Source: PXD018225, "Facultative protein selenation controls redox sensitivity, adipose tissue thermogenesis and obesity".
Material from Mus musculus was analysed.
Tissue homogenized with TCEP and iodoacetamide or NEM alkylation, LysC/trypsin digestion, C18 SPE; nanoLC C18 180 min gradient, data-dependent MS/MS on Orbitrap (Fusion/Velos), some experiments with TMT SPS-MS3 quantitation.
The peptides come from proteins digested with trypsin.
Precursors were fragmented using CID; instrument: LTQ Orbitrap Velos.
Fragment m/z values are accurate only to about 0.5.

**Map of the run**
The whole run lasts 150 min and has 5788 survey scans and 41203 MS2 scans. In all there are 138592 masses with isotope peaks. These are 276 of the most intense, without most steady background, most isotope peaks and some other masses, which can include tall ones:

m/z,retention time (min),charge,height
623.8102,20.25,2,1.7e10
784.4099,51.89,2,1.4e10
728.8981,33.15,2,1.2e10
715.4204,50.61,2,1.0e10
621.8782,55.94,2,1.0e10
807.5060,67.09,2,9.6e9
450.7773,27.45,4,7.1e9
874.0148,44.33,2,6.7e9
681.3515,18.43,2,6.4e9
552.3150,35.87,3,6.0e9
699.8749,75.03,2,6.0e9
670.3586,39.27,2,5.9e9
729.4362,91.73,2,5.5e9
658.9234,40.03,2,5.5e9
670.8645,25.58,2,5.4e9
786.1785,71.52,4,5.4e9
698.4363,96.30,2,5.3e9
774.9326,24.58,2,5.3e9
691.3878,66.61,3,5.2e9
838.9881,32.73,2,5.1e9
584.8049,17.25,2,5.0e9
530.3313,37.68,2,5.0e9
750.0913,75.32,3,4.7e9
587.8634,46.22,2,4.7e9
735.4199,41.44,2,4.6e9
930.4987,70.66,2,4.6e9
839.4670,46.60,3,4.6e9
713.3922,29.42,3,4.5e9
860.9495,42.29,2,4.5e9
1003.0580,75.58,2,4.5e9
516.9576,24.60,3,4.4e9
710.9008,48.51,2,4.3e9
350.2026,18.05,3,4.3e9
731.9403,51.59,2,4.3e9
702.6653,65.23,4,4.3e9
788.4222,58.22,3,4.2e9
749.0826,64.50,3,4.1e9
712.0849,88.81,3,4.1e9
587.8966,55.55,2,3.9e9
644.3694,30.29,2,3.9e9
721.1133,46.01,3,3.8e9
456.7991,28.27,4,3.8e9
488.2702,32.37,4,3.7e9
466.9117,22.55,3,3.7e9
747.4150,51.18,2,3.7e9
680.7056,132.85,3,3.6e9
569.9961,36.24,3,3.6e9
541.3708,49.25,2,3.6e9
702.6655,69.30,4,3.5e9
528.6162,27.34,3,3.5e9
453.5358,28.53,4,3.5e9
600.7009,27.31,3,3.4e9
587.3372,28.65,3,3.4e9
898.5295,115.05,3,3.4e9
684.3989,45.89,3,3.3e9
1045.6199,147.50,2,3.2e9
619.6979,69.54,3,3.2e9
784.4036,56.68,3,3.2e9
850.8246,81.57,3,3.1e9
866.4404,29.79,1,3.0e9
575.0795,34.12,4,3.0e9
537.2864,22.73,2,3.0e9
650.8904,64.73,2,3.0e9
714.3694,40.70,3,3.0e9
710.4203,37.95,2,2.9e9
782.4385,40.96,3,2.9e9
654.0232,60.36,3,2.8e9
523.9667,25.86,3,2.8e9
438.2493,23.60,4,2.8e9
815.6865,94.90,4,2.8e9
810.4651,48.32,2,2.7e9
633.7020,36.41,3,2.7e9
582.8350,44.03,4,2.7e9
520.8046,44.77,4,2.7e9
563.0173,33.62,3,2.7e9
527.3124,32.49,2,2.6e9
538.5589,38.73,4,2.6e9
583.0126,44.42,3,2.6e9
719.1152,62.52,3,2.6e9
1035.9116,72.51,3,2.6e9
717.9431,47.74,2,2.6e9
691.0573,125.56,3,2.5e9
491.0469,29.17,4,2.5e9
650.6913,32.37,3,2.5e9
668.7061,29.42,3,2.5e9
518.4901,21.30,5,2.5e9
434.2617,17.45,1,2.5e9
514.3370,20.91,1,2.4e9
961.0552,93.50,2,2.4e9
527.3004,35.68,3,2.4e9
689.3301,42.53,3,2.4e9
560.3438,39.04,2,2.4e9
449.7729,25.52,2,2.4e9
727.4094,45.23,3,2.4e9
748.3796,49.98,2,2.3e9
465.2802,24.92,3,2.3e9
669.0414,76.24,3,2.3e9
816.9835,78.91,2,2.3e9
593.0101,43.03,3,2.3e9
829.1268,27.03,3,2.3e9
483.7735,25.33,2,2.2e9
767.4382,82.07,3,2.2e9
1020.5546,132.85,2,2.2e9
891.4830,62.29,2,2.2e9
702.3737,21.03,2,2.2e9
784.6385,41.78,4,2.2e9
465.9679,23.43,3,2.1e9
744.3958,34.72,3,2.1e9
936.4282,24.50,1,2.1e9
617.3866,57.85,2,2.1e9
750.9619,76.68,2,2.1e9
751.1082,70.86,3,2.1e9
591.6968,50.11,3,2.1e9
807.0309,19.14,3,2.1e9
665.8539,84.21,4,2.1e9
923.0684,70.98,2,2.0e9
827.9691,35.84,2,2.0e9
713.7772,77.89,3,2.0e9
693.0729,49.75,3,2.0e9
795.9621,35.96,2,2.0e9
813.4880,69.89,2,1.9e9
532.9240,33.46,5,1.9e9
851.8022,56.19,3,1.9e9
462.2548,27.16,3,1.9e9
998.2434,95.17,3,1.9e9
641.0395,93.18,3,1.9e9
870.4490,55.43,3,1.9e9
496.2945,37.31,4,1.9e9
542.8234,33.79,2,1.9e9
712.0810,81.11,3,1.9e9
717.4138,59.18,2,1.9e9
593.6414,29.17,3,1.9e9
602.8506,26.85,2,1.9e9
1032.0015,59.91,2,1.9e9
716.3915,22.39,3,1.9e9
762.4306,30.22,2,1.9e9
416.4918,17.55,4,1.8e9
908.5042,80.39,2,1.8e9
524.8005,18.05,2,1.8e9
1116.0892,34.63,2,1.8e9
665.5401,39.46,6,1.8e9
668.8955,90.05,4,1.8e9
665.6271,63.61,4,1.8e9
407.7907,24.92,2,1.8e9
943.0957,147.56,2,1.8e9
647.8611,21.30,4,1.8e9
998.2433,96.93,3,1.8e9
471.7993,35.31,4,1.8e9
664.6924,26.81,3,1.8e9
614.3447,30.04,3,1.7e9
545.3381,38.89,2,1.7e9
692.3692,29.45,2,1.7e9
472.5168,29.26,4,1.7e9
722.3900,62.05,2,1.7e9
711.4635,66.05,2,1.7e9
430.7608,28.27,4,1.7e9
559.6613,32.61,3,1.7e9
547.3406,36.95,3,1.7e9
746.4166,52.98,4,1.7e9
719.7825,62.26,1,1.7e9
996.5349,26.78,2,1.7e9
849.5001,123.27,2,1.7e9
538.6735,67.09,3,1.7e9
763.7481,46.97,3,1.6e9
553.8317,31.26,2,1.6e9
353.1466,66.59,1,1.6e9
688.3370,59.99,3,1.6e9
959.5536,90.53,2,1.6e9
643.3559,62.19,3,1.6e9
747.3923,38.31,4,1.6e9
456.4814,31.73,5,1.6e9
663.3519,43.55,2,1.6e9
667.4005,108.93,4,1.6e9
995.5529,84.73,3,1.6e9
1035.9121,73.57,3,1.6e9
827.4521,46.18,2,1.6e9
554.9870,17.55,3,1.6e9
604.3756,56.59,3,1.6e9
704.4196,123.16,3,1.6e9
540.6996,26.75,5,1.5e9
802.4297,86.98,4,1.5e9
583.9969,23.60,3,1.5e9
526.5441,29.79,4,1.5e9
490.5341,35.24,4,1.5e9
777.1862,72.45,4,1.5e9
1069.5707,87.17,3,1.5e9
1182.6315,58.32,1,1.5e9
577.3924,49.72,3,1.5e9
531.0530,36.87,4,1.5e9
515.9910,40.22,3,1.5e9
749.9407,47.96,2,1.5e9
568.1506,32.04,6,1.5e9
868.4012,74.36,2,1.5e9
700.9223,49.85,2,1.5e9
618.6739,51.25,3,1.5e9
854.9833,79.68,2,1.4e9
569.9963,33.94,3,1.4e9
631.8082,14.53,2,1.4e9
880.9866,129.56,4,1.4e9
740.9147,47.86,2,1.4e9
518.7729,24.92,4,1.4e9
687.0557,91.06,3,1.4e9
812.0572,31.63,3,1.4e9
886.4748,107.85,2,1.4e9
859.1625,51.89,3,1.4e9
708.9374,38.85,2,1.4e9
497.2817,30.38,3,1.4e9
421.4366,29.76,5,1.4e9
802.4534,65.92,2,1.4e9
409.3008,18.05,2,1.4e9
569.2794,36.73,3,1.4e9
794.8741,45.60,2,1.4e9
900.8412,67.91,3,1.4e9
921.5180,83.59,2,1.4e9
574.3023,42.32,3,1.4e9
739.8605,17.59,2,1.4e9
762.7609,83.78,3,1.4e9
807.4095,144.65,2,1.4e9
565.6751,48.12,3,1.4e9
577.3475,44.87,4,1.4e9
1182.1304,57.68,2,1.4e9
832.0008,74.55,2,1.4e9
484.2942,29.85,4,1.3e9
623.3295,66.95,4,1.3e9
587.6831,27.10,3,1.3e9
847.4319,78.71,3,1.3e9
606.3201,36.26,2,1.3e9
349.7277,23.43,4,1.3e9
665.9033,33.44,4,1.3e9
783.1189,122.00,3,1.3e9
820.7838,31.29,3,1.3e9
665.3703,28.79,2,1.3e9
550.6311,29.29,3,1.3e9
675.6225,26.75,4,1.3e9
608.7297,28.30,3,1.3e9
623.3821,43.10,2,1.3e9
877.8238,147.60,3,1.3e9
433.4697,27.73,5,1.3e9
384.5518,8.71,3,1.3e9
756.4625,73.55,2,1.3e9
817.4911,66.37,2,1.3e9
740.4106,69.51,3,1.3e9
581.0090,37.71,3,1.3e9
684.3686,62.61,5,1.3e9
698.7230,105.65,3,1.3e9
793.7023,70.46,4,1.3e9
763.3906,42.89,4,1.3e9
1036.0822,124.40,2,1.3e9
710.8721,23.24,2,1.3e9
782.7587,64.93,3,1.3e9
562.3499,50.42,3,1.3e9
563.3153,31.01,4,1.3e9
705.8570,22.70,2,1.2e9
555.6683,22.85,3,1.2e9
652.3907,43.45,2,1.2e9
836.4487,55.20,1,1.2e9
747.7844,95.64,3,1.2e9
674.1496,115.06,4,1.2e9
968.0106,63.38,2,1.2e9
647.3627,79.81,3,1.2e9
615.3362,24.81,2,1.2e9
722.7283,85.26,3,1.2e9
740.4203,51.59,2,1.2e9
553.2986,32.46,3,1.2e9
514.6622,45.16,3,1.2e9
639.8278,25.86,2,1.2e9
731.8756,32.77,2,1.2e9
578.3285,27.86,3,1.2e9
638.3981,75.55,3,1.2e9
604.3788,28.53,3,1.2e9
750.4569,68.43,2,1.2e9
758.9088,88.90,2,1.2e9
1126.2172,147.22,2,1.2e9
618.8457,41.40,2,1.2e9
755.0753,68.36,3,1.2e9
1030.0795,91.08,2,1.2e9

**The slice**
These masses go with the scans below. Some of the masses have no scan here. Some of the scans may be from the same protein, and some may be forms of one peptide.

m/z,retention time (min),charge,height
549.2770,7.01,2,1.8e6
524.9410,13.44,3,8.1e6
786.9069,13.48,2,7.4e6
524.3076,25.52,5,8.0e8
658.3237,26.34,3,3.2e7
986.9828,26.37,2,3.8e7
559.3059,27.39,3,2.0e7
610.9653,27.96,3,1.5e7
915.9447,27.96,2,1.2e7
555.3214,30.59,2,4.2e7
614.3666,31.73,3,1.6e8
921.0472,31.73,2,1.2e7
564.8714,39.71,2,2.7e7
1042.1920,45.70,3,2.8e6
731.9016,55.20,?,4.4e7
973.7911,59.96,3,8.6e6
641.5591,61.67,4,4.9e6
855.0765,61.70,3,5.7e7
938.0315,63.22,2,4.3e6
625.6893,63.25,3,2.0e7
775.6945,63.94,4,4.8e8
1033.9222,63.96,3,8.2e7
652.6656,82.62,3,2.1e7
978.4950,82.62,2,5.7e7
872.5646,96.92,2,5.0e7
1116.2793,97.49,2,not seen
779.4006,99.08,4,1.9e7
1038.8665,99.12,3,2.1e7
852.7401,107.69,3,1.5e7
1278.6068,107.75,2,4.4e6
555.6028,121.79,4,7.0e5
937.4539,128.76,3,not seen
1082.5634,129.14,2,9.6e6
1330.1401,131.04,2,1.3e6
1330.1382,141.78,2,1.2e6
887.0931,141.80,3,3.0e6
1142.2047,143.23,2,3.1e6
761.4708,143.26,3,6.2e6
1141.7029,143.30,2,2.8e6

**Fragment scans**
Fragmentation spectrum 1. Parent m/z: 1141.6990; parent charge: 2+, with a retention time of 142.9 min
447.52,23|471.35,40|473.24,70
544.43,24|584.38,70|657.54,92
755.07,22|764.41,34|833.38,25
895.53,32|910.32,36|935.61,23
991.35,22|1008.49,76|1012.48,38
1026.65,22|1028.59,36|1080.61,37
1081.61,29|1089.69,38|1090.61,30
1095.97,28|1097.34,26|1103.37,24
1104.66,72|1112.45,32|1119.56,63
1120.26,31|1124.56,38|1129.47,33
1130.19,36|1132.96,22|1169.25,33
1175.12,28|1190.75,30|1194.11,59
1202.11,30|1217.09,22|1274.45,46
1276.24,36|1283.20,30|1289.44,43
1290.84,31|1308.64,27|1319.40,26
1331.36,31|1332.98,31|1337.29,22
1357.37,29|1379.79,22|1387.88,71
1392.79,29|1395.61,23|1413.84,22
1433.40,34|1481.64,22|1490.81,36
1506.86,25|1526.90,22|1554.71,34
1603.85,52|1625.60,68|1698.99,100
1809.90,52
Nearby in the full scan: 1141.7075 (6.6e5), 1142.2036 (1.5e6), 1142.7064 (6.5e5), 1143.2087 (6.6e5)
Fragment matches:
| m/z | ion |
|---|---|
| 471.35 | b2 |
| 473.24 | y2 |
| 544.43 | y3 |
| 584.38 | b3 |
| 764.41 | b5-H2O |
| 895.53 | b6 |
| 1008.49 | b7 |
| 1089.69 | y8 |
| 1090.61 | y8 13C |
| 1132.96 | p-H2O++ |
| 1274.45 | y10 |
| 1290.84 | b10 |
| 1387.88 | y11 |
| 1490.81 | b12 |
| 1698.99 | y14 |
| 1809.90 | b15 |
Best match: (tmt)-QLLPTLLQGPSIFTAPK(tmt) [confident]
From: Putative helicase MOV-10 (Mov10, P23249)

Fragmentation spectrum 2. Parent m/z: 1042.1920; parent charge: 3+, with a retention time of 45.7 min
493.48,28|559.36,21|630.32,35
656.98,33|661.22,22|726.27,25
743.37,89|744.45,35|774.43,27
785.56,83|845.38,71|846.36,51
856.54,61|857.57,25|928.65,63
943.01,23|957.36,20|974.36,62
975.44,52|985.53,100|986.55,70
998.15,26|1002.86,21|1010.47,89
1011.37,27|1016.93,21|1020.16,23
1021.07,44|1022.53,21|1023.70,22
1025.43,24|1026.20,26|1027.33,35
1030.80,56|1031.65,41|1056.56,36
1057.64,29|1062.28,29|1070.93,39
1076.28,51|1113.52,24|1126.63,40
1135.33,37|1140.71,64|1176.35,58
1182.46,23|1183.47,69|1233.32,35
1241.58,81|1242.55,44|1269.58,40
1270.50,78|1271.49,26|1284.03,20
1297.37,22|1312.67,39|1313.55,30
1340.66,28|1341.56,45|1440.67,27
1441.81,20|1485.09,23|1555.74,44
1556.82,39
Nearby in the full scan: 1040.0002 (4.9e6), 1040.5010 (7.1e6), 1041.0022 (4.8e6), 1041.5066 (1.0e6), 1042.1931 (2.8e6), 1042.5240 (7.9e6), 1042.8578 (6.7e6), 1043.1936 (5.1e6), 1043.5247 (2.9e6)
Fragment matches:
| m/z | ion |
|---|---|
| 493.48 | b7++ |
| 559.36 | b3 |
| 630.32 | b4 |
| 743.37 | b5 |
| 744.45 | b5 13C |
| 774.43 | y6 |
| 785.56 | y14++ |
| 845.38 | y7 |
| 856.54 | b6 |
| 857.57 | b6 13C |
| 928.65 | b16++ |
| 957.36 | y8-NH3 |
| 974.36 | y8 |
| 985.53 | b7 |
| 986.55 | b7 13C |
| 1056.56 | b8 |
| 1057.64 | b8 13C |
| 1070.93 | y20++ |
| 1076.28 | b19++ |
| 1113.52 | b9 |
| 1135.33 | y21++ |
| 1140.71 | b20++ |
| 1176.35 | b21++ |
| 1182.46 | y10 |
| 1233.32 | b22++ |
| 1241.58 | b10 |
| 1242.55 | b10 13C |
| 1269.58 | y11 |
| 1284.03 | y24++ |
| 1297.37 | b23++ |
| 1312.67 | b11 |
| 1313.55 | b11 13C |
| 1340.66 | y12 |
| 1440.67 | b12 |
| 1441.81 | b12 13C |
| 1555.74 | b13 |
| 1556.82 | b13 13C |
Best match: (tmt)-SIEALLEAGQAQDTQASHAEANQQQTR [confident]
From: Ribosome-binding protein 1 (Rrbp1, Q99PL5)

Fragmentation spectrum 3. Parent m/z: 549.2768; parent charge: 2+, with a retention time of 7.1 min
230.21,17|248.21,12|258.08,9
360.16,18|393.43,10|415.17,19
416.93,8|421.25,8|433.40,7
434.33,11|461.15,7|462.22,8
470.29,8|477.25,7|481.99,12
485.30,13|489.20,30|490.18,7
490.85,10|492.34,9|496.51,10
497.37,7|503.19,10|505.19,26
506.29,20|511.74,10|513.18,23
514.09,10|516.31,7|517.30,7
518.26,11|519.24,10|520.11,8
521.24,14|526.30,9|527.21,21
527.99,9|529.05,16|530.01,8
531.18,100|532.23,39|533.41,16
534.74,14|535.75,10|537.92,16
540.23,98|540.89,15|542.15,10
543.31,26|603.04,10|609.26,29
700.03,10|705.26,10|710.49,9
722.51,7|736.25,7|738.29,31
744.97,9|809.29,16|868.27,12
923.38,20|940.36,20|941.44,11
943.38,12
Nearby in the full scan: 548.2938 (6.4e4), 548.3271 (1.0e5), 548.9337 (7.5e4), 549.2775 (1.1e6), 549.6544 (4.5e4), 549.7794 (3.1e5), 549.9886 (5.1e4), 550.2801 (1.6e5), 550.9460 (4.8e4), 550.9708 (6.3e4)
Fragment matches:
| m/z | ion |
|---|---|
| 360.16 | y3 |
| 462.22 | b2-H2O |
| 489.20 | y4 |
| 490.18 | y4 13C |
| 540.23 | p-H2O++ |
| 609.26 | b3 |
| 705.26 | y6 |
| 738.29 | b4 |
| 809.29 | b5 |
| 923.38 | b6 |
Best match: (tmt)-YSEEANR [fairly confident]
From: ERO1-like protein alpha (Ero1a, Q8R180)

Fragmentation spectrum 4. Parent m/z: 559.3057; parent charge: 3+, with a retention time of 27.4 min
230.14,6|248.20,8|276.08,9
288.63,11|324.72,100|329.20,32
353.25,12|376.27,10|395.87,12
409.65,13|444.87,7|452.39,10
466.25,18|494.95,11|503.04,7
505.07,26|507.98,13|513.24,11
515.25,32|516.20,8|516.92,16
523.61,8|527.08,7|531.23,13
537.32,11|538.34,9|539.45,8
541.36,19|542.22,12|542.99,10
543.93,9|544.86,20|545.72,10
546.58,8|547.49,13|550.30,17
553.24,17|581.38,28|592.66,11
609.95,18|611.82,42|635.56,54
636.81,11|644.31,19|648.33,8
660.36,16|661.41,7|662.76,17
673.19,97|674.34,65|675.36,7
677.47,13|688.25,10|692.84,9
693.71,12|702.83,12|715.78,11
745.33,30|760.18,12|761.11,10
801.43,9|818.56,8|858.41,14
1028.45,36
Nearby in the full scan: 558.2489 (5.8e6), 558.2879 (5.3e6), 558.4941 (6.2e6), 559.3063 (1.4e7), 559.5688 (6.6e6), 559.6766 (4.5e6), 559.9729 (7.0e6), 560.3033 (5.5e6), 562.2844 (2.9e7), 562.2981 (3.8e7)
Fragment matches:
| m/z | ion |
|---|---|
| 324.72 | b3++ |
| 329.20 | y3 |
| 353.25 | b4++ |
| 466.25 | b6++ |
| 507.98 | b7-H2O++ |
| 515.25 | y5 |
| 516.20 | y5 13C |
| 516.92 | b7++ |
| 581.38 | b8++ |
| 609.95 | b9++ |
| 644.31 | y6 |
| 648.33 | b3 |
| 702.83 | b11++ |
| 745.33 | y7 |
| 801.43 | b5-NH3 |
| 818.56 | b5 |
| 858.41 | y8 |
| 1028.45 | y10 |
Best match: (tmt)-RFDGILTEGEGPR [confident]
From: ERO1-like protein alpha (Ero1a, Q8R180)

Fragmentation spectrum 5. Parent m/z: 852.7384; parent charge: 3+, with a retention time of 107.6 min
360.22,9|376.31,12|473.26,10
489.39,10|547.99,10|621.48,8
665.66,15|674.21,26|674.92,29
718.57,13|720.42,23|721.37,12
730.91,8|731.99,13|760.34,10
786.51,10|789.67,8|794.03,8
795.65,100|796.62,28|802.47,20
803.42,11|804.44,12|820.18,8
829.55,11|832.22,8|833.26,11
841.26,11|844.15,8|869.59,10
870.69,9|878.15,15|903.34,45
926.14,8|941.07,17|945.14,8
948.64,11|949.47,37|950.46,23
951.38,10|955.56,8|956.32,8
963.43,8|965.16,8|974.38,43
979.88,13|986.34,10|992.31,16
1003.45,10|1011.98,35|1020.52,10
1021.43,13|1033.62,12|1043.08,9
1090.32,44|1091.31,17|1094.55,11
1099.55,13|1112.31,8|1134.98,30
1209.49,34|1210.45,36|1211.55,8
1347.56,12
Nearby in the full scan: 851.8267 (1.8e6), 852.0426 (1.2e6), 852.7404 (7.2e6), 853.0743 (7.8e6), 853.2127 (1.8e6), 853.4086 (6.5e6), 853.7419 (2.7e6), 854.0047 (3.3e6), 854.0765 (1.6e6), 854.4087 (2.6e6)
Fragment matches:
| m/z | ion |
|---|---|
| 360.22 | y3 |
| 473.26 | y4 |
| 621.48 | b3 |
| 674.21 | y11++ |
| 718.57 | b10++ |
| 720.42 | b4 |
| 721.37 | b4 13C |
| 731.99 | y12++ |
| 795.65 | b12-H2O++ |
| 802.47 | y6 |
| 803.42 | y6 13C |
| 804.44 | b12++ |
| 878.15 | b13++ |
| 949.47 | y7 |
| 950.46 | y7 13C |
| 992.31 | b14++ |
| 1003.45 | y8-NH3 |
| 1020.52 | y8 |
| 1090.32 | b16-H2O++ |
| 1094.55 | b7 |
| 1134.98 | b17++ |
| 1209.49 | b8 |
| 1347.56 | y11 |
Best match: (tmt)-VYEVMNEDPETAFC(nem)TLANR [confident]
From: Ubiquitin carboxyl-terminal hydrolase 16 (Usp16, Q99LG0)

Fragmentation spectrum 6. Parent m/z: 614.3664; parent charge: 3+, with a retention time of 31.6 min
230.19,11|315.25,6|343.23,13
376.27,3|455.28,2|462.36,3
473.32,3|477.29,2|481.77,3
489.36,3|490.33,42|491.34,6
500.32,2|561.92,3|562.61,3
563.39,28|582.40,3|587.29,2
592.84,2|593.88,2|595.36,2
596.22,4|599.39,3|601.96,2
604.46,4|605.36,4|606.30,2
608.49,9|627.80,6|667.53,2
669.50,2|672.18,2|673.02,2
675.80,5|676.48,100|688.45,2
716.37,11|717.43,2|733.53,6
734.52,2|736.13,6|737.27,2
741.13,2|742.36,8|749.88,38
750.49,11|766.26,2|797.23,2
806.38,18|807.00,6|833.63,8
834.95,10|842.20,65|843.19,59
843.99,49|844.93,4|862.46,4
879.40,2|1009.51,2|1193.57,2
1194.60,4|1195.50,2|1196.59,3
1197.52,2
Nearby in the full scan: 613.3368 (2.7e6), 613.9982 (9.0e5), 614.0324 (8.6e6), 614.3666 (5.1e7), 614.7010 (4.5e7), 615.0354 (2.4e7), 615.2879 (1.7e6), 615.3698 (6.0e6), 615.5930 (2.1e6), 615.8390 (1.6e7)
Fragment matches:
| m/z | ion |
|---|---|
| 315.25 | a1 |
| 343.23 | b1 |
| 376.27 | y1 |
| 462.36 | a2 |
| 481.77 | y4++ |
| 490.33 | y2 or b2 |
| 563.39 | y5++ |
| 608.49 | p-H2O+++ |
| 627.80 | y6++ |
| 676.48 | y7++ or b7++ |
| 716.37 | b4 |
| 717.43 | b4 13C |
| 733.53 | b8++ |
| 749.88 | y8++ |
Best match: (tmt)-LFPEYK(tmt)DNK(tmt) [confident]
From: Lysosomal protective protein (Ctsa, P16675)

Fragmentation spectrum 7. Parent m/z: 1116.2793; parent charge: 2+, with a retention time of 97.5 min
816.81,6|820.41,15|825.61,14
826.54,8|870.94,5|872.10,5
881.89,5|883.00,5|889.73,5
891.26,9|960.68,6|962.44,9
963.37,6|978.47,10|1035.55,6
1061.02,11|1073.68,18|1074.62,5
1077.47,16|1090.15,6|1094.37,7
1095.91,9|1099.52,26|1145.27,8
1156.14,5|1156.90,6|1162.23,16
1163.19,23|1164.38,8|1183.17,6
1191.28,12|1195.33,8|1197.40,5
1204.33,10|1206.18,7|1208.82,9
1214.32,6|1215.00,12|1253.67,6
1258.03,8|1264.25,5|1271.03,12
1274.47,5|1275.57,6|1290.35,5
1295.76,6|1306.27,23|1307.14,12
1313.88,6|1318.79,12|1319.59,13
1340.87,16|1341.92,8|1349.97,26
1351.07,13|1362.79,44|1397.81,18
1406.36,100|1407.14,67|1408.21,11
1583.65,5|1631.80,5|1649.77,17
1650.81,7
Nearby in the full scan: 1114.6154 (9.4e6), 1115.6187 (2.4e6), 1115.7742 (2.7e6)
Fragment matches: none made
Best match: unidentified

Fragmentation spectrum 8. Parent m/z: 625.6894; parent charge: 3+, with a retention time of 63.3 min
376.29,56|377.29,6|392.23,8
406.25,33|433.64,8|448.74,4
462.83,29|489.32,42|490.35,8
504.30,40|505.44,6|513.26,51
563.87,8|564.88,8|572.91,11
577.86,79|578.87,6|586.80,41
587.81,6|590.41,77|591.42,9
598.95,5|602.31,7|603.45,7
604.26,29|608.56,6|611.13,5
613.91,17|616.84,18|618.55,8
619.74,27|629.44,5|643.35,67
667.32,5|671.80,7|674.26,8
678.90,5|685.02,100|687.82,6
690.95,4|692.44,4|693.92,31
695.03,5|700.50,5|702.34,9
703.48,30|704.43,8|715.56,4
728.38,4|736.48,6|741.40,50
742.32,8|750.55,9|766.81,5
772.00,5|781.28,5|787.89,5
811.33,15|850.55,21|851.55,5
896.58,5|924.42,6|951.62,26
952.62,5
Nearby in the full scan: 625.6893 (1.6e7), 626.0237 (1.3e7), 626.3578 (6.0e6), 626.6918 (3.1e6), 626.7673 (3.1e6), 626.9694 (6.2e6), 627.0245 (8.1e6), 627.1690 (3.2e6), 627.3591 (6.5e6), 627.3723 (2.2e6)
Fragment matches:
| m/z | ion |
|---|---|
| 376.29 | y1 |
| 377.29 | y1 13C |
| 406.25 | b4++ |
| 462.83 | b5++ |
| 489.32 | y2 |
| 490.35 | y2 13C |
| 504.30 | b6-H2O++ |
| 513.26 | b6++ |
| 577.86 | b7-H2O++ |
| 586.80 | b7++ |
| 590.41 | y3 |
| 591.42 | y3 13C |
| 619.74 | p-H2O+++ |
| 643.35 | b8++ |
| 674.26 | b3 |
| 685.02 | b9-H2O++ |
| 693.92 | b9++ |
| 703.48 | y4 |
| 704.43 | y4 13C |
| 741.40 | b10-H2O++ |
| 750.55 | b10++ |
| 811.33 | b4 |
| 850.55 | y5 |
| 851.55 | y5 13C |
| 924.42 | b5 |
| 951.62 | y6 |
| 952.62 | y6 13C |
Best match: (tmt)-EC(nem)SHITFLTIK(tmt) [confident]
From: Lysosomal protective protein (Ctsa, P16675)

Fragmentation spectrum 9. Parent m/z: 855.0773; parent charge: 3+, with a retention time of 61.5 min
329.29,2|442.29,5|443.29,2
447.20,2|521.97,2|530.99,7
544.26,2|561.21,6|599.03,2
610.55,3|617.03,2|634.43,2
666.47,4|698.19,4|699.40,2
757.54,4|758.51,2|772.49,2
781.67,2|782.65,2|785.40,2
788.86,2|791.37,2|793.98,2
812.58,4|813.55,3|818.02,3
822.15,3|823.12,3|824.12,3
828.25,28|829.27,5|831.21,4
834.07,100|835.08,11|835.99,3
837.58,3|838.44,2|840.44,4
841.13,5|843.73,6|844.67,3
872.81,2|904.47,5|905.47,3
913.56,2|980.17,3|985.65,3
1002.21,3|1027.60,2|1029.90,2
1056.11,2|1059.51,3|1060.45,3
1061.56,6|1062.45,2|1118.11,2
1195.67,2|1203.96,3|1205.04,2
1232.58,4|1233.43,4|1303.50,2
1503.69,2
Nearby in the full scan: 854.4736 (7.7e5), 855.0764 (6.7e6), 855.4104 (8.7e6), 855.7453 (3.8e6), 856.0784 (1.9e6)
Fragment matches:
| m/z | ion |
|---|---|
| 329.29 | b1 |
| 442.29 | b2 |
| 443.29 | b2 13C |
| 447.20 | y5 |
| 530.99 | y10++ |
| 561.21 | y6 |
| 610.55 | b4 |
| 617.03 | y12++ |
| 698.19 | y7 |
| 757.54 | b5 |
| 758.51 | b5 13C |
| 904.47 | b6 |
| 905.47 | b6 13C |
| 913.56 | y9 |
| 1002.21 | b15++ |
| 1060.45 | y10 |
| 1061.56 | y19++ |
| 1118.11 | y20++ |
| 1303.50 | y13 |
| 1503.69 | b11 |
Best match: (tmt)-VIPAFM(ox)C(nem)QAGDFTNHNGTGGR [confident]
From: Peptidyl-prolyl cis-trans isomerase F, mitochondrial (Ppif, Q99KR7)

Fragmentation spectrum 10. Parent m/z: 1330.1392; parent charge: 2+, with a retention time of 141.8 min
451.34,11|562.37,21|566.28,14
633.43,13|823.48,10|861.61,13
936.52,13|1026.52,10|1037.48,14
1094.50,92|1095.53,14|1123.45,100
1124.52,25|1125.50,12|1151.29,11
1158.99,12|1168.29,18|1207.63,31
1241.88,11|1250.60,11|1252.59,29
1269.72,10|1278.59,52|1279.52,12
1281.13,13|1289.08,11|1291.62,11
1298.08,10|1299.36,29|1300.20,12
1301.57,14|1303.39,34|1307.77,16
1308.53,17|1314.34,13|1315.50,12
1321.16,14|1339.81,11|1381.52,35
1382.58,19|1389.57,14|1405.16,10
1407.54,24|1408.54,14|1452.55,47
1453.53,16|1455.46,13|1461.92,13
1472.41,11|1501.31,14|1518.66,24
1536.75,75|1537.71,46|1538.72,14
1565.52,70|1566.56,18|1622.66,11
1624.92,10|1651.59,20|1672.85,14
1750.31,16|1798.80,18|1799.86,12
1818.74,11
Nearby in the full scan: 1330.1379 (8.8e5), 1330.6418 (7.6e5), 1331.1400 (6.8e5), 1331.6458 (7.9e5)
Fragment matches:
| m/z | ion |
|---|---|
| 451.34 | y3 |
| 562.37 | b3 |
| 566.28 | y4 |
| 633.43 | b4 |
| 823.48 | y6 |
| 936.52 | y7 |
| 1037.48 | y8 |
| 1094.50 | y9 |
| 1095.53 | y9 13C |
| 1123.45 | b7 |
| 1124.52 | b7 13C |
| 1207.63 | y10 |
| 1252.59 | b8 |
| 1278.59 | y11 |
| 1279.52 | y11 13C |
| 1321.16 | p-H2O++ |
| 1381.52 | b9 |
| 1382.58 | b9 13C |
| 1407.54 | y12 |
| 1408.54 | y12 13C |
| 1452.55 | b10 |
| 1453.53 | b10 13C |
| 1518.66 | y13-H2O |
| 1536.75 | y13 |
| 1537.71 | y13 13C |
| 1565.52 | b11 |
| 1566.56 | b11 13C |
| 1622.66 | b12 |
| 1651.59 | y14 |
| 1798.80 | y15 |
| 1799.86 | y15 13C |
| 1818.74 | b14-H2O |
Best match: (tmt)-NAFAC(nem)FDEEAIGTIQEDYLR [confident]
From: Myosin, light chain 12A, regulatory, non-sarcomeric (Myl12a, Q6ZWQ9)

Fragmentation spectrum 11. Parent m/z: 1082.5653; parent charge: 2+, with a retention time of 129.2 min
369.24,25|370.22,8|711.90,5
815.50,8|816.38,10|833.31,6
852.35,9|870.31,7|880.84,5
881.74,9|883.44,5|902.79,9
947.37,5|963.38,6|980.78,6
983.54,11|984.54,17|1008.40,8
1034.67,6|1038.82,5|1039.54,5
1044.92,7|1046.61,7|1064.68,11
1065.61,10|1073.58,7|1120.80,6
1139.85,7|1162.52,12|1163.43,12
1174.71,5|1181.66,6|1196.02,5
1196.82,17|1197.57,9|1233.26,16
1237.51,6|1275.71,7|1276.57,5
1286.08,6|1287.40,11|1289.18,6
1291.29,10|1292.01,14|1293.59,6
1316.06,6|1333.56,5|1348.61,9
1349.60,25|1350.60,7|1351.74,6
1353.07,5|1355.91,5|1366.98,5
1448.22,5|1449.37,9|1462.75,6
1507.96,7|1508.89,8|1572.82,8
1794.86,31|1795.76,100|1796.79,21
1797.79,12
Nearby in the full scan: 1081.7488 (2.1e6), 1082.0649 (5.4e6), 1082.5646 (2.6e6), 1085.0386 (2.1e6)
Fragment matches:
| m/z | ion |
|---|---|
| 369.24 | y3 |
| 370.22 | y3 13C |
| 815.50 | y7 |
| 1348.61 | b11 |
| 1794.86 | b15 |
Best match: (tmt)-GAFSPFGNIIDLSMDPPR with an M+1 precursor [tentative]
From: Negative elongation factor E (Nelfe, P19426), if the peptide is right

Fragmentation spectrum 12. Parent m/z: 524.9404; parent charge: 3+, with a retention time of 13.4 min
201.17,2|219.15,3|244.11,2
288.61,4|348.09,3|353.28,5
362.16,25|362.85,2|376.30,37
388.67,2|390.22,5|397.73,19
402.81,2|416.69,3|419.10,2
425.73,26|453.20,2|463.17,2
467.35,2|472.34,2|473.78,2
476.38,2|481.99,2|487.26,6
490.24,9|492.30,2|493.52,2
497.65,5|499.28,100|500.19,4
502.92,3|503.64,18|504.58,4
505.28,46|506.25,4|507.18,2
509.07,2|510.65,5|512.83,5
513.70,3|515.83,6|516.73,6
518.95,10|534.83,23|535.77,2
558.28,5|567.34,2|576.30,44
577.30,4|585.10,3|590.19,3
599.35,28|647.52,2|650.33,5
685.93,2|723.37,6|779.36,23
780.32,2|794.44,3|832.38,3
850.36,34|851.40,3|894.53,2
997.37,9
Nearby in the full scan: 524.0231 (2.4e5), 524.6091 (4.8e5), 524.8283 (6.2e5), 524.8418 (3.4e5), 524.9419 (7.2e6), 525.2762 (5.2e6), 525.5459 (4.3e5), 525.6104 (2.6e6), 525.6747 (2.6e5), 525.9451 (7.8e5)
Fragment matches:
| m/z | ion |
|---|---|
| 288.61 | y3++ |
| 362.16 | y4++ |
| 376.30 | y1 |
| 390.22 | b4++ |
| 397.73 | y5++ |
| 416.69 | b5-H2O++ |
| 425.73 | b5++ |
| 490.24 | b6-H2O++ |
| 499.28 | b6++ |
| 505.28 | y2 |
| 506.25 | y2 13C |
| 518.95 | p-H2O+++ |
| 534.83 | b7++ or y7-H2O++ |
| 558.28 | y3-H2O |
| 576.30 | y3 |
| 577.30 | y3 13C |
| 599.35 | b8++ |
| 650.33 | b3 |
| 723.37 | y4 |
| 779.36 | b4 |
| 780.32 | b4 13C |
| 794.44 | y5 |
| 832.38 | b5-H2O |
| 850.36 | b5 |
| 851.40 | b5 13C |
| 997.37 | b6 |
Best match: (tmt)-EQYEAM(ox)AEK(tmt) [confident]

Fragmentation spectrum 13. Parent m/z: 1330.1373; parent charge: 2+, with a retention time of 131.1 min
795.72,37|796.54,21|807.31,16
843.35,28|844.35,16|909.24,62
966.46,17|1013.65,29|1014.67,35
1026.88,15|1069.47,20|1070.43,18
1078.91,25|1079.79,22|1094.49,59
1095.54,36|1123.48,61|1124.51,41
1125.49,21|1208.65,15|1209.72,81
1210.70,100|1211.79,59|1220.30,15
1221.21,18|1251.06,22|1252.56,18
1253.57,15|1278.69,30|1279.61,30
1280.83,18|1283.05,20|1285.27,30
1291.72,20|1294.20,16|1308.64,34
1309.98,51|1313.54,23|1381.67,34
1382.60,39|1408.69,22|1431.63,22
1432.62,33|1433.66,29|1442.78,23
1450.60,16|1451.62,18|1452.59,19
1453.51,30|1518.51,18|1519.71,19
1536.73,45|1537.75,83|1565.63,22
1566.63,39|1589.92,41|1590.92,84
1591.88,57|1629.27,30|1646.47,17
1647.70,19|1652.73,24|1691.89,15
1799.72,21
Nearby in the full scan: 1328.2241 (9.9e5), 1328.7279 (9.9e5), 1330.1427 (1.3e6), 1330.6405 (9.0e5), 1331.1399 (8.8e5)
The same precursor as scan 10, but 11 min earlier. Recurring here: scan 10's b7, b8, b9, b10, b11, y9, y11 and y13.
Fragment matches:
| m/z | ion |
|---|---|
| 843.35 | b5-H2O |
| 1094.49 | y9 |
| 1095.54 | y9 13C |
| 1123.48 | b7 |
| 1124.51 | b7 13C |
| 1252.56 | b8 |
| 1253.57 | b8 13C |
| 1278.69 | y11 |
| 1381.67 | b9 |
| 1452.59 | b10 |
| 1519.71 | y13-NH3 |
| 1536.73 | y13 |
| 1565.63 | b11 |
Best match: (tmt)-NAFAC(nem)FDEEAIGTIQEDYLR [fairly confident]
From: Myosin, light chain 12A, regulatory, non-sarcomeric (Myl12a, Q6ZWQ9)

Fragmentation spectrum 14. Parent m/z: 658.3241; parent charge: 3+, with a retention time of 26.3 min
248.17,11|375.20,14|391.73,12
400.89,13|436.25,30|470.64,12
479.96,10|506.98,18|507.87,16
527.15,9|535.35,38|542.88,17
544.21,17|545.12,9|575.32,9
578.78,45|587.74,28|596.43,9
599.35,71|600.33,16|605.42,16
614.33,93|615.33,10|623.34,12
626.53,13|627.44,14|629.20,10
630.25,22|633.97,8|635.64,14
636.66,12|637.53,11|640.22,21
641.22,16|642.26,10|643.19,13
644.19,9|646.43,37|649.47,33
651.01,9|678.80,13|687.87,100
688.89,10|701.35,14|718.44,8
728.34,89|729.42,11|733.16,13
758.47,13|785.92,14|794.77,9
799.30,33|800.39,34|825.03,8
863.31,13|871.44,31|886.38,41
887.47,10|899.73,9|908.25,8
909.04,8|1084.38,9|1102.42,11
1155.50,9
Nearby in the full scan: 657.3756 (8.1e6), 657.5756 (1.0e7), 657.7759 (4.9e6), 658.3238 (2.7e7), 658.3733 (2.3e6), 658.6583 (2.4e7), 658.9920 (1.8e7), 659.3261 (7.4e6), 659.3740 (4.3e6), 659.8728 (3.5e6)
Fragment matches:
| m/z | ion |
|---|---|
| 479.96 | b8++ |
| 535.35 | b9-H2O++ |
| 544.21 | b9++ |
| 587.74 | b10++ or y10++ |
| 599.35 | y4 |
| 614.33 | b11-H2O++ |
| 623.34 | b11++ |
| 701.35 | b5 |
| 728.34 | y5 |
| 729.42 | y5 13C |
| 785.92 | b14++ |
| 799.30 | y6 |
| 800.39 | b6 |
| 871.44 | b7 |
| 886.38 | y7 |
| 887.47 | y7 13C |
| 1102.42 | y9 |
| 1155.50 | y10-H2O |
Best match: (tmt)-SAPDTVASESAEPVC(nem)R [confident]
From: Ubiquitin carboxyl-terminal hydrolase 16 (Usp16, Q99LG0)

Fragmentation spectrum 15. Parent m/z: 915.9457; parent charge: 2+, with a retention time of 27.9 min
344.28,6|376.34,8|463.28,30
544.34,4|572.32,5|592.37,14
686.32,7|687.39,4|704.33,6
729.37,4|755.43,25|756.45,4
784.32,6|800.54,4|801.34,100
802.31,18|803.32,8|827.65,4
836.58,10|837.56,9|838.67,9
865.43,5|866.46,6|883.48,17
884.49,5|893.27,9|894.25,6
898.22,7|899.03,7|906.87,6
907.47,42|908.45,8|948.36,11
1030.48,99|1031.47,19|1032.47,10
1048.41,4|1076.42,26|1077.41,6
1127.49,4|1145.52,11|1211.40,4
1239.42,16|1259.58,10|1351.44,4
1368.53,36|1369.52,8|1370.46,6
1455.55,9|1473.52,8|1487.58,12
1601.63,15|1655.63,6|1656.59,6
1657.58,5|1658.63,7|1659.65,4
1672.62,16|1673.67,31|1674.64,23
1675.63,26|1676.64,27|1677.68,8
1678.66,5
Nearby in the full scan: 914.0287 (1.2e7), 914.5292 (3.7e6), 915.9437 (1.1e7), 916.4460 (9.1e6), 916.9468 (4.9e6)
Fragment matches:
| m/z | ion |
|---|---|
| 344.28 | b1 |
| 376.34 | y1 |
| 463.28 | y2 |
| 544.34 | a2 |
| 572.32 | b2 |
| 592.37 | y3 |
| 686.32 | b3 |
| 687.39 | b3 13C |
| 755.43 | y4 |
| 756.45 | y4 13C |
| 784.32 | b4-NH3 |
| 801.34 | b4 |
| 802.31 | b4 13C |
| 865.43 | y5-H2O |
| 866.46 | y5-NH3 |
| 883.48 | y5 |
| 884.49 | y5 13C |
| 906.87 | p-H2O++ |
| 948.36 | b5 |
| 1030.48 | y6 |
| 1031.47 | y6 13C |
| 1048.41 | a6 |
| 1076.42 | b6 |
| 1077.41 | b6 13C |
| 1127.49 | y7-H2O |
| 1145.52 | y7 |
| 1211.40 | a7 |
| 1239.42 | b7 |
| 1259.58 | y8 |
| 1351.44 | b8-NH3 |
| 1368.53 | b8 |
| 1369.52 | b8 13C |
| 1455.55 | b9 |
| 1487.58 | y9 |
Best match: (tmt)-NC(nem)NDFQYESK(tmt) [confident]
From: 14-3-3 protein eta (Ywhah, P68510)

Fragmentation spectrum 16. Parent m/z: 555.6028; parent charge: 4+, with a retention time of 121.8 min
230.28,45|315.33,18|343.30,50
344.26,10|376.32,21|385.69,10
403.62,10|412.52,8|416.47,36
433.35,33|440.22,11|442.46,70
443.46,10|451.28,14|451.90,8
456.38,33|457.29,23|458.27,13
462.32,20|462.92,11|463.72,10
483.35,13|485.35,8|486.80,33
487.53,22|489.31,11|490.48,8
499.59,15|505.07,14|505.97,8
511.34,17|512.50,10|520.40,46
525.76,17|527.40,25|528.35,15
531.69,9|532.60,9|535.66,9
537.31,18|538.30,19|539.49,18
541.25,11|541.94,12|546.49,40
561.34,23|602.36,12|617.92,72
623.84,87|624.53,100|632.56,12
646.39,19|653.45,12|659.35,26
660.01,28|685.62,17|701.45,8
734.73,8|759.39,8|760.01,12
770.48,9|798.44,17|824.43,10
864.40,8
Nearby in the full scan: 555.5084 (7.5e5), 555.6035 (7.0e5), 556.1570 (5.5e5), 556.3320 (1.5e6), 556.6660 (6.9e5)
Fragment matches:
| m/z | ion |
|---|---|
| 376.32 | y1 |
| 416.47 | y9+++ |
| 489.31 | y2 or b2 |
| 535.66 | b8++ |
| 602.36 | b3 |
| 623.84 | y9++ |
| 659.35 | y10++ |
| 701.45 | b4 |
| 759.39 | y12++ |
| 770.48 | b5-H2O |
Best match: (tmt)-QMLVSLAPPVLTLHLK(tmt) with an M+1 precursor [doubtful]
From: Ubiquitin carboxyl-terminal hydrolase 16 (Usp16, Q99LG0), if the peptide is right

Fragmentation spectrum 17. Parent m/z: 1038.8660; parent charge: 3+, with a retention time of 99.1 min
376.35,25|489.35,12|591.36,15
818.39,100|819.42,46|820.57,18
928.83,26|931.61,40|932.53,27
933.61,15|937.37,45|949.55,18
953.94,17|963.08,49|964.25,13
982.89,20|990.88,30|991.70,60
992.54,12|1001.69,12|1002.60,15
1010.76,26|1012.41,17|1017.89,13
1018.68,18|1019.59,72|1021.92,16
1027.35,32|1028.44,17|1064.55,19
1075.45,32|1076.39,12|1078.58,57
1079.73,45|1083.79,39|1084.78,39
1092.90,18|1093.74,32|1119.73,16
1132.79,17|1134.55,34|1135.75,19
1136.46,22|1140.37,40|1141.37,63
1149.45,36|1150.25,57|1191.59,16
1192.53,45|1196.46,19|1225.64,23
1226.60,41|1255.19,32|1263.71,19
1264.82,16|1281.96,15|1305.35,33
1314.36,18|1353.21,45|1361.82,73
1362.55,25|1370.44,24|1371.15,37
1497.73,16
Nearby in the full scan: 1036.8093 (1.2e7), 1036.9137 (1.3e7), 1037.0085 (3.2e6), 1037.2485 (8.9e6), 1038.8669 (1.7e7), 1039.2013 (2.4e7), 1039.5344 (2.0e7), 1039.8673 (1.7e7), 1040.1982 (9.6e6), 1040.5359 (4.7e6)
Fragment matches:
| m/z | ion |
|---|---|
| 376.35 | y1 |
| 489.35 | y2 |
| 818.39 | y4 |
| 819.42 | y4 13C |
| 931.61 | y5 |
| 932.53 | y5 13C |
| 949.55 | b10 |
| 990.88 | y15++ |
| 1078.58 | y6 |
| 1079.73 | y6 13C |
| 1083.79 | y17++ |
| 1092.90 | b22++ |
| 1134.55 | b12 |
| 1149.45 | b23++ |
| 1191.59 | b13 |
| 1225.64 | y7 |
| 1362.55 | y23++ |
| 1370.44 | b26++ |
| 1497.73 | y10 |
Best match: HVGPGVLSMANAGPNTNGSQFFIC(nem)TIK(tmt) [fairly confident]
From: Peptidyl-prolyl cis-trans isomerase F, mitochondrial (Ppif, Q99KR7)

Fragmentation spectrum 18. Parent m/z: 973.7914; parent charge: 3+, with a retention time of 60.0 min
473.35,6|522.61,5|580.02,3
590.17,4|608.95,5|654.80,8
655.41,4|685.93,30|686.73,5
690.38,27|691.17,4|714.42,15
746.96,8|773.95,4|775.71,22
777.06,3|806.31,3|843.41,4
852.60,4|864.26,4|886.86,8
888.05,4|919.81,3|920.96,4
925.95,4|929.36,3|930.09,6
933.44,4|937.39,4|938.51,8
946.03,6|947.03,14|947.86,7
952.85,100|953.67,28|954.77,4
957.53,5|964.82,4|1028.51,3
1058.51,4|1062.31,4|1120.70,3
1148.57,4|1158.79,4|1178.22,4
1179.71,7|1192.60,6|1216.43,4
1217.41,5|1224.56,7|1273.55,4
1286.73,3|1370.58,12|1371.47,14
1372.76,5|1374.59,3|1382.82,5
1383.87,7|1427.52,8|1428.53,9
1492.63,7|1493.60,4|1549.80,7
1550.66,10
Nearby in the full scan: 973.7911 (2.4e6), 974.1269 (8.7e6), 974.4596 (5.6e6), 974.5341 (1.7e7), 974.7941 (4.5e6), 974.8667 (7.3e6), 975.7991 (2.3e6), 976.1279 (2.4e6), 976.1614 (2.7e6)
Fragment matches:
| m/z | ion |
|---|---|
| 654.80 | b8++ |
| 685.93 | y13++ |
| 690.38 | b9++ |
| 714.42 | y14++ |
| 746.96 | b10++ |
| 775.71 | b11++ |
| 806.31 | y16++ |
| 852.60 | b13++ |
| 864.26 | y7 |
| 938.51 | b5 |
| 1028.51 | b17++ |
| 1062.31 | y9 |
| 1179.71 | b7 |
| 1216.43 | y11 |
| 1273.55 | y12 |
| 1370.58 | y13 |
| 1427.52 | y14 |
| 1428.53 | y14 13C |
| 1549.80 | b11 |
Best match: (tmt)-THC(nem)LELQEALGPGPGPTSDDGC(nem)SR [confident]
From: Probable thioesterase PNKD (Pnkd, Q69ZP3)

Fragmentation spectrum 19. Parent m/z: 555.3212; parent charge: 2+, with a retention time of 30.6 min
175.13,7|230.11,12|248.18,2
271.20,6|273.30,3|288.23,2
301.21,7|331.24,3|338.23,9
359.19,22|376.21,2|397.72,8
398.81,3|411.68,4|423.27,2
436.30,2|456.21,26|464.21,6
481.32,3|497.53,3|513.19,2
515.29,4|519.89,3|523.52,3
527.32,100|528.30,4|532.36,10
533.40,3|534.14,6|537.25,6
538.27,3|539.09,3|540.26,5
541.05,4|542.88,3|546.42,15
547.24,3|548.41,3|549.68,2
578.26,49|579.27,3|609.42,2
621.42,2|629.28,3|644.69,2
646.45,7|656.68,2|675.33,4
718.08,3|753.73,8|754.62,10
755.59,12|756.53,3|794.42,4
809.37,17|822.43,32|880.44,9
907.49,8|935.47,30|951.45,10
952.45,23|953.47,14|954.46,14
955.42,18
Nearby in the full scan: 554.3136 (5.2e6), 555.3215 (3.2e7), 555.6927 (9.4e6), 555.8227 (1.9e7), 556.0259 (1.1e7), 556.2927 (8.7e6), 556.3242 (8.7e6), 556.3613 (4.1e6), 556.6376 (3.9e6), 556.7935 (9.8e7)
Fragment matches:
| m/z | ion |
|---|---|
| 175.13 | y1 |
| 271.20 | y2-NH3 |
| 273.30 | a1 |
| 288.23 | y2 |
| 301.21 | b1 |
| 436.30 | a2 |
| 464.21 | b2 |
| 515.29 | y4-NH3 |
| 532.36 | y4 |
| 533.40 | y4 13C |
| 546.42 | p-H2O++ |
| 578.26 | b3 |
| 579.27 | b3 13C |
| 646.45 | y5 |
| 675.33 | b4 |
| 794.42 | a5 |
| 809.37 | y6 |
| 822.43 | b5 |
| 907.49 | a6 |
| 935.47 | b6 |
Best match: (tmt)-AYNPFLR [confident]
From: Probable thioesterase PNKD (Pnkd, Q69ZP3)

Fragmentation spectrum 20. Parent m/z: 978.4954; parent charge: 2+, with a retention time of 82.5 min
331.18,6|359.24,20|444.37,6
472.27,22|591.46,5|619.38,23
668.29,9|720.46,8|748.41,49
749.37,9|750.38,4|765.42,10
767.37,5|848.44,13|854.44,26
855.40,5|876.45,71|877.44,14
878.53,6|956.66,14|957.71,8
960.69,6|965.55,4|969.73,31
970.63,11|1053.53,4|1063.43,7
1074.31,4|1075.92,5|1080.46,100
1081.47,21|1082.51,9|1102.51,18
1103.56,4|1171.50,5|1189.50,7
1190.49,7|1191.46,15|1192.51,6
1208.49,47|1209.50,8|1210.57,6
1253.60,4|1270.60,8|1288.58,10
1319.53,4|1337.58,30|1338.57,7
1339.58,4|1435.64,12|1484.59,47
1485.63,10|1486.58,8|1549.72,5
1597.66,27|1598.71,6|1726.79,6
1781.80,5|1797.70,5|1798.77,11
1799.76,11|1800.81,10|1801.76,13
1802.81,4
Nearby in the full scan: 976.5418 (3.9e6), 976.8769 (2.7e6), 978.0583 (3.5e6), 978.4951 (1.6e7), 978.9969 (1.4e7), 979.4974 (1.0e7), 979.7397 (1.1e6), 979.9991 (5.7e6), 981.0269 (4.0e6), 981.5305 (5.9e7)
Fragment matches:
| m/z | ion |
|---|---|
| 331.18 | a1 |
| 359.24 | b1 |
| 444.37 | a2 |
| 472.27 | b2 |
| 591.46 | a3 |
| 619.38 | b3 |
| 668.29 | y5 |
| 720.46 | a4 |
| 748.41 | b4 |
| 767.37 | y6 |
| 848.44 | a5 |
| 854.44 | y7 |
| 855.40 | y7 13C |
| 876.45 | b5 |
| 877.44 | b5 13C |
| 965.55 | y8-H2O |
| 969.73 | p-H2O++ |
| 1063.43 | y9-NH3 |
| 1080.46 | y9 |
| 1081.47 | y9 13C |
| 1102.51 | b7 |
| 1103.56 | b7 13C |
| 1171.50 | b8-H2O |
| 1189.50 | b8 |
| 1190.49 | y10-H2O |
| 1191.46 | y10-NH3 |
| 1192.51 | y10-NH3 13C |
| 1208.49 | y10 |
| 1209.50 | y10 13C |
| 1270.60 | b9-H2O |
| 1288.58 | b9 |
| 1319.53 | y11-H2O |
| 1337.58 | y11 |
| 1338.57 | y11 13C |
| 1435.64 | b10 |
| 1484.59 | y12 |
| 1485.63 | y12 13C |
| 1549.72 | b11 |
| 1597.66 | y13 |
| 1598.71 | y13 13C |
| 1781.80 | b13 |
Best match: (tmt)-EIFEQPESVFNTMR [confident]
From: Glutamine--fructose-6-phosphate aminotransferase [isomerizing] 2 (Gfpt2, Q9Z2Z9)

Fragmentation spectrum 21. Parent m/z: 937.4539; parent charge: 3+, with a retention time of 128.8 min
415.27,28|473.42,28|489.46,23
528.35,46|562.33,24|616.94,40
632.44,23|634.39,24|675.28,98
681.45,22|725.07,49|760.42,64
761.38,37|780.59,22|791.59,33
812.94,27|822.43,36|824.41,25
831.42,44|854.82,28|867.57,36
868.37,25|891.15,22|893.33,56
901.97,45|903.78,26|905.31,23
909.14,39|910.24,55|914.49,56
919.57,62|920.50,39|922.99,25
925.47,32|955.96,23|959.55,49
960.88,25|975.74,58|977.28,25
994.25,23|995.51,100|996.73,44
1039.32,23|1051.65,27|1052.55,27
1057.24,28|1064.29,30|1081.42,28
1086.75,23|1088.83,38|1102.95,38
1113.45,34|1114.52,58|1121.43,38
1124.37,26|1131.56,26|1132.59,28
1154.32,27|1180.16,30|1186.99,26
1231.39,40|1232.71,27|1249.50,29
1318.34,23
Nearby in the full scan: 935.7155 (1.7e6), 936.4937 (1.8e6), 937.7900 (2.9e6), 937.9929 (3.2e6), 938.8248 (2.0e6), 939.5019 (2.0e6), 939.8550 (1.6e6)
Fragment matches:
| m/z | ion |
|---|---|
| 634.39 | y6 |
| 725.07 | b11++ |
| 867.57 | b5 |
| 868.37 | b5 13C |
| 893.33 | y9 |
| 959.55 | b14++ |
| 995.51 | b6 |
| 1088.83 | b17++ |
| 1121.43 | y10 |
| 1132.59 | b18++ |
| 1180.16 | b19-H2O++ |
| 1249.50 | y11 |
Best match: (tmt)-VMEMFQPSAVVLQC(nem)GSDSLSGDR [fairly confident]
From: Histone deacetylase 1 (Hdac1, O09106)

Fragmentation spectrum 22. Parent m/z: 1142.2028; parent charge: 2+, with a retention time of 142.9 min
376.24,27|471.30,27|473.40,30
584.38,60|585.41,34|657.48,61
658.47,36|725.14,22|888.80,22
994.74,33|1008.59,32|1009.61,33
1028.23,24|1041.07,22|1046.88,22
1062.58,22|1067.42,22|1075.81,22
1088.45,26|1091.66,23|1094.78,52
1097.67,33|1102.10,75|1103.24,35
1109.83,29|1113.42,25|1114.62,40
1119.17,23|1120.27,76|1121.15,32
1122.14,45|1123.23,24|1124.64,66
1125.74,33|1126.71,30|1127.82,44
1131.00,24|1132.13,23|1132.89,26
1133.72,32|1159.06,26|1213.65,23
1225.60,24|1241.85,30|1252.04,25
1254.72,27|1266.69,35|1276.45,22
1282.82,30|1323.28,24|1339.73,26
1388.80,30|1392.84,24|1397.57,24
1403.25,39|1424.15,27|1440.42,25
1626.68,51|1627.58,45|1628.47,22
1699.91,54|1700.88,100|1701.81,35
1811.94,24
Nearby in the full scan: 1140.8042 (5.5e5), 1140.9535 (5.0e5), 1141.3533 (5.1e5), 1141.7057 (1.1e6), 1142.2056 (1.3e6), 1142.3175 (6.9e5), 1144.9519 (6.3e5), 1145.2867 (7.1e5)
Fragment matches:
| m/z | ion |
|---|---|
| 376.24 | y1 |
| 471.30 | b2 |
| 473.40 | y2 |
| 584.38 | b3 |
| 1008.59 | b7 |
| 1132.89 | p-H2O++ |
| 1811.94 | y15 |
Best match: (tmt)-QLLPTLLQGPSIFTAPK(tmt) with an M+1 precursor [doubtful]; alternatively (tmt)-EIK(tmt)QLLREASAALQVR [doubtful]
From: Putative helicase MOV-10 (Mov10, P23249), if the peptide is right

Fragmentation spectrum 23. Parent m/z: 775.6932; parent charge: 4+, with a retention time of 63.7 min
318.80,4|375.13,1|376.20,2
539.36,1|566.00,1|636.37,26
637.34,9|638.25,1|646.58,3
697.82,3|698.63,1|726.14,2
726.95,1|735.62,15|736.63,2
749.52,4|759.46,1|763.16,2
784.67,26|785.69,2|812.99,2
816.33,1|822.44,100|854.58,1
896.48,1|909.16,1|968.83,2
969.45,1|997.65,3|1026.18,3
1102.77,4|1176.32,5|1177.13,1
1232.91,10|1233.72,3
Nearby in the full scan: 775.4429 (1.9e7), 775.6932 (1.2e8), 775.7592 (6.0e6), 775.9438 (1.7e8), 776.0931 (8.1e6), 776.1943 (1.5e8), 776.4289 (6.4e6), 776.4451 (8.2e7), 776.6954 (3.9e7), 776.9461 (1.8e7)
Fragment matches:
| m/z | ion |
|---|---|
| 318.80 | y3++ |
| 636.37 | y3 |
| 637.34 | y3 13C |
| 646.58 | b11+++ |
| 697.82 | b13+++ |
| 735.62 | b14+++ |
| 749.52 | y4 |
| 784.67 | b15+++ |
| 822.44 | b16+++ |
| 968.83 | b11++ |
| 997.65 | b12++ |
| 1176.32 | b15++ |
| 1232.91 | b16++ |
Best match: (tmt)-K(tmt)K(tmt)GEPGPPDC(nem)DGPLFLPYK(tmt) [confident]
From: Ribosome-binding protein 1 (Rrbp1, Q99PL5)

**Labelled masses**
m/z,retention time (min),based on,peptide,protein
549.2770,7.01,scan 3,(tmt)-YSEEANR,Ero1a
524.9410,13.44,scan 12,(tmt)-EQYEAM(ox)AEK(tmt),-
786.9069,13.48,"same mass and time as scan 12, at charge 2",(tmt)-EQYEAM(ox)AEK(tmt),-
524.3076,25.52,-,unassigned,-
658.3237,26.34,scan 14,(tmt)-SAPDTVASESAEPVC(nem)R,Usp16
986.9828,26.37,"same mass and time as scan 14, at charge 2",(tmt)-SAPDTVASESAEPVC(nem)R,Usp16
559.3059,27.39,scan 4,(tmt)-RFDGILTEGEGPR,Ero1a
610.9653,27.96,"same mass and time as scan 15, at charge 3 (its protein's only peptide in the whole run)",(tmt)-NC(nem)NDFQYESK(tmt),Ywhah (rests on one peptide)
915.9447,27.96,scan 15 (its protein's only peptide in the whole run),(tmt)-NC(nem)NDFQYESK(tmt),Ywhah (rests on one peptide)
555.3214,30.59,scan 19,(tmt)-AYNPFLR,Pnkd
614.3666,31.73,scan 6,(tmt)-LFPEYK(tmt)DNK(tmt),Ctsa
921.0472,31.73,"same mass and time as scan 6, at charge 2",(tmt)-LFPEYK(tmt)DNK(tmt),Ctsa
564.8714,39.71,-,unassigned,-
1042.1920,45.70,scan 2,(tmt)-SIEALLEAGQAQDTQASHAEANQQQTR,Rrbp1
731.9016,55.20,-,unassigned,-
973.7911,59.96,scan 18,(tmt)-THC(nem)LELQEALGPGPGPTSDDGC(nem)SR,Pnkd
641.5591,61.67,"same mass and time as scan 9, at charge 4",(tmt)-VIPAFM(ox)C(nem)QAGDFTNHNGTGGR,Ppif
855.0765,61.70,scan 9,(tmt)-VIPAFM(ox)C(nem)QAGDFTNHNGTGGR,Ppif
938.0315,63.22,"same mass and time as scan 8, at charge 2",(tmt)-EC(nem)SHITFLTIK(tmt),Ctsa
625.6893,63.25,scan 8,(tmt)-EC(nem)SHITFLTIK(tmt),Ctsa
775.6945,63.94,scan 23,(tmt)-K(tmt)K(tmt)GEPGPPDC(nem)DGPLFLPYK(tmt),Rrbp1
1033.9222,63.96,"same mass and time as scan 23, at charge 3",(tmt)-K(tmt)K(tmt)GEPGPPDC(nem)DGPLFLPYK(tmt),Rrbp1
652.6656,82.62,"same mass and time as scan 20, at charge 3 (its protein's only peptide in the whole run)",(tmt)-EIFEQPESVFNTMR,Gfpt2 (rests on one peptide)
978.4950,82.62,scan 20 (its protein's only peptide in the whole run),(tmt)-EIFEQPESVFNTMR,Gfpt2 (rests on one peptide)
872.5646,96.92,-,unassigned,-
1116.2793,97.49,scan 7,unassigned,-
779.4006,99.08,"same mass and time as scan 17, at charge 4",HVGPGVLSMANAGPNTNGSQFFIC(nem)TIK(tmt),Ppif
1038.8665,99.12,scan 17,HVGPGVLSMANAGPNTNGSQFFIC(nem)TIK(tmt),Ppif
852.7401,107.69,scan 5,(tmt)-VYEVMNEDPETAFC(nem)TLANR,Usp16
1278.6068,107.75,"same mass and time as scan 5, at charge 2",(tmt)-VYEVMNEDPETAFC(nem)TLANR,Usp16
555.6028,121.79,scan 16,(tmt)-QMLVSLAPPVLTLHLK(tmt) with an M+1 precursor (only a guess),"Usp16, if the peptide is right"
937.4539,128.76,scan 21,(tmt)-VMEMFQPSAVVLQC(nem)GSDSLSGDR,Hdac1
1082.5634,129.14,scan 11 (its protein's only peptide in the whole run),(tmt)-GAFSPFGNIIDLSMDPPR with an M+1 precursor (only a guess),"Nelfe, if the peptide is right (rests on one peptide)"
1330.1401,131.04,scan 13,(tmt)-NAFAC(nem)FDEEAIGTIQEDYLR,Myl12a
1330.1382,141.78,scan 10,(tmt)-NAFAC(nem)FDEEAIGTIQEDYLR,Myl12a
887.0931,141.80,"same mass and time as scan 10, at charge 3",(tmt)-NAFAC(nem)FDEEAIGTIQEDYLR,Myl12a
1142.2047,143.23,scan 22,(tmt)-QLLPTLLQGPSIFTAPK(tmt) with an M+1 precursor (only a guess),"Mov10, if the peptide is right"
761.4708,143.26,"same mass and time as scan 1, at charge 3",(tmt)-QLLPTLLQGPSIFTAPK(tmt),Mov10
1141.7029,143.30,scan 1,(tmt)-QLLPTLLQGPSIFTAPK(tmt),Mov10

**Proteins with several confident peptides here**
- Scans 2 and 23: 2 peptides of Ribosome-binding protein 1 (Rrbp1, Q99PL5). These scans cover residues 836-854 and 1162-1188 of its 1605 residues.
- Scans 3 and 4: 2 peptides of ERO1-like protein alpha (Ero1a, Q8R180). These scans cover residues 120-126 and 283-295 of its 464 residues.
- Scans 5 and 14: 2 peptides of Ubiquitin carboxyl-terminal hydrolase 16 (Usp16, Q99LG0). These scans cover residues 10-25 and 606-624 of its 825 residues. Scan 16 may belong here too.
- Scans 6 and 8: 2 peptides of Lysosomal protective protein (Ctsa, P16675). These scans cover residues 158-166 and 437-447 of its 474 residues.
- Scans 9 and 17: 2 peptides of Peptidyl-prolyl cis-trans isomerase F, mitochondrial (Ppif, Q99KR7). These scans cover residues 97-117 and 133-159 of its 206 residues.
- Scans 18 and 19: 2 peptides of Probable thioesterase PNKD (Pnkd, Q69ZP3). These scans cover residues 338-368 of its 385 residues.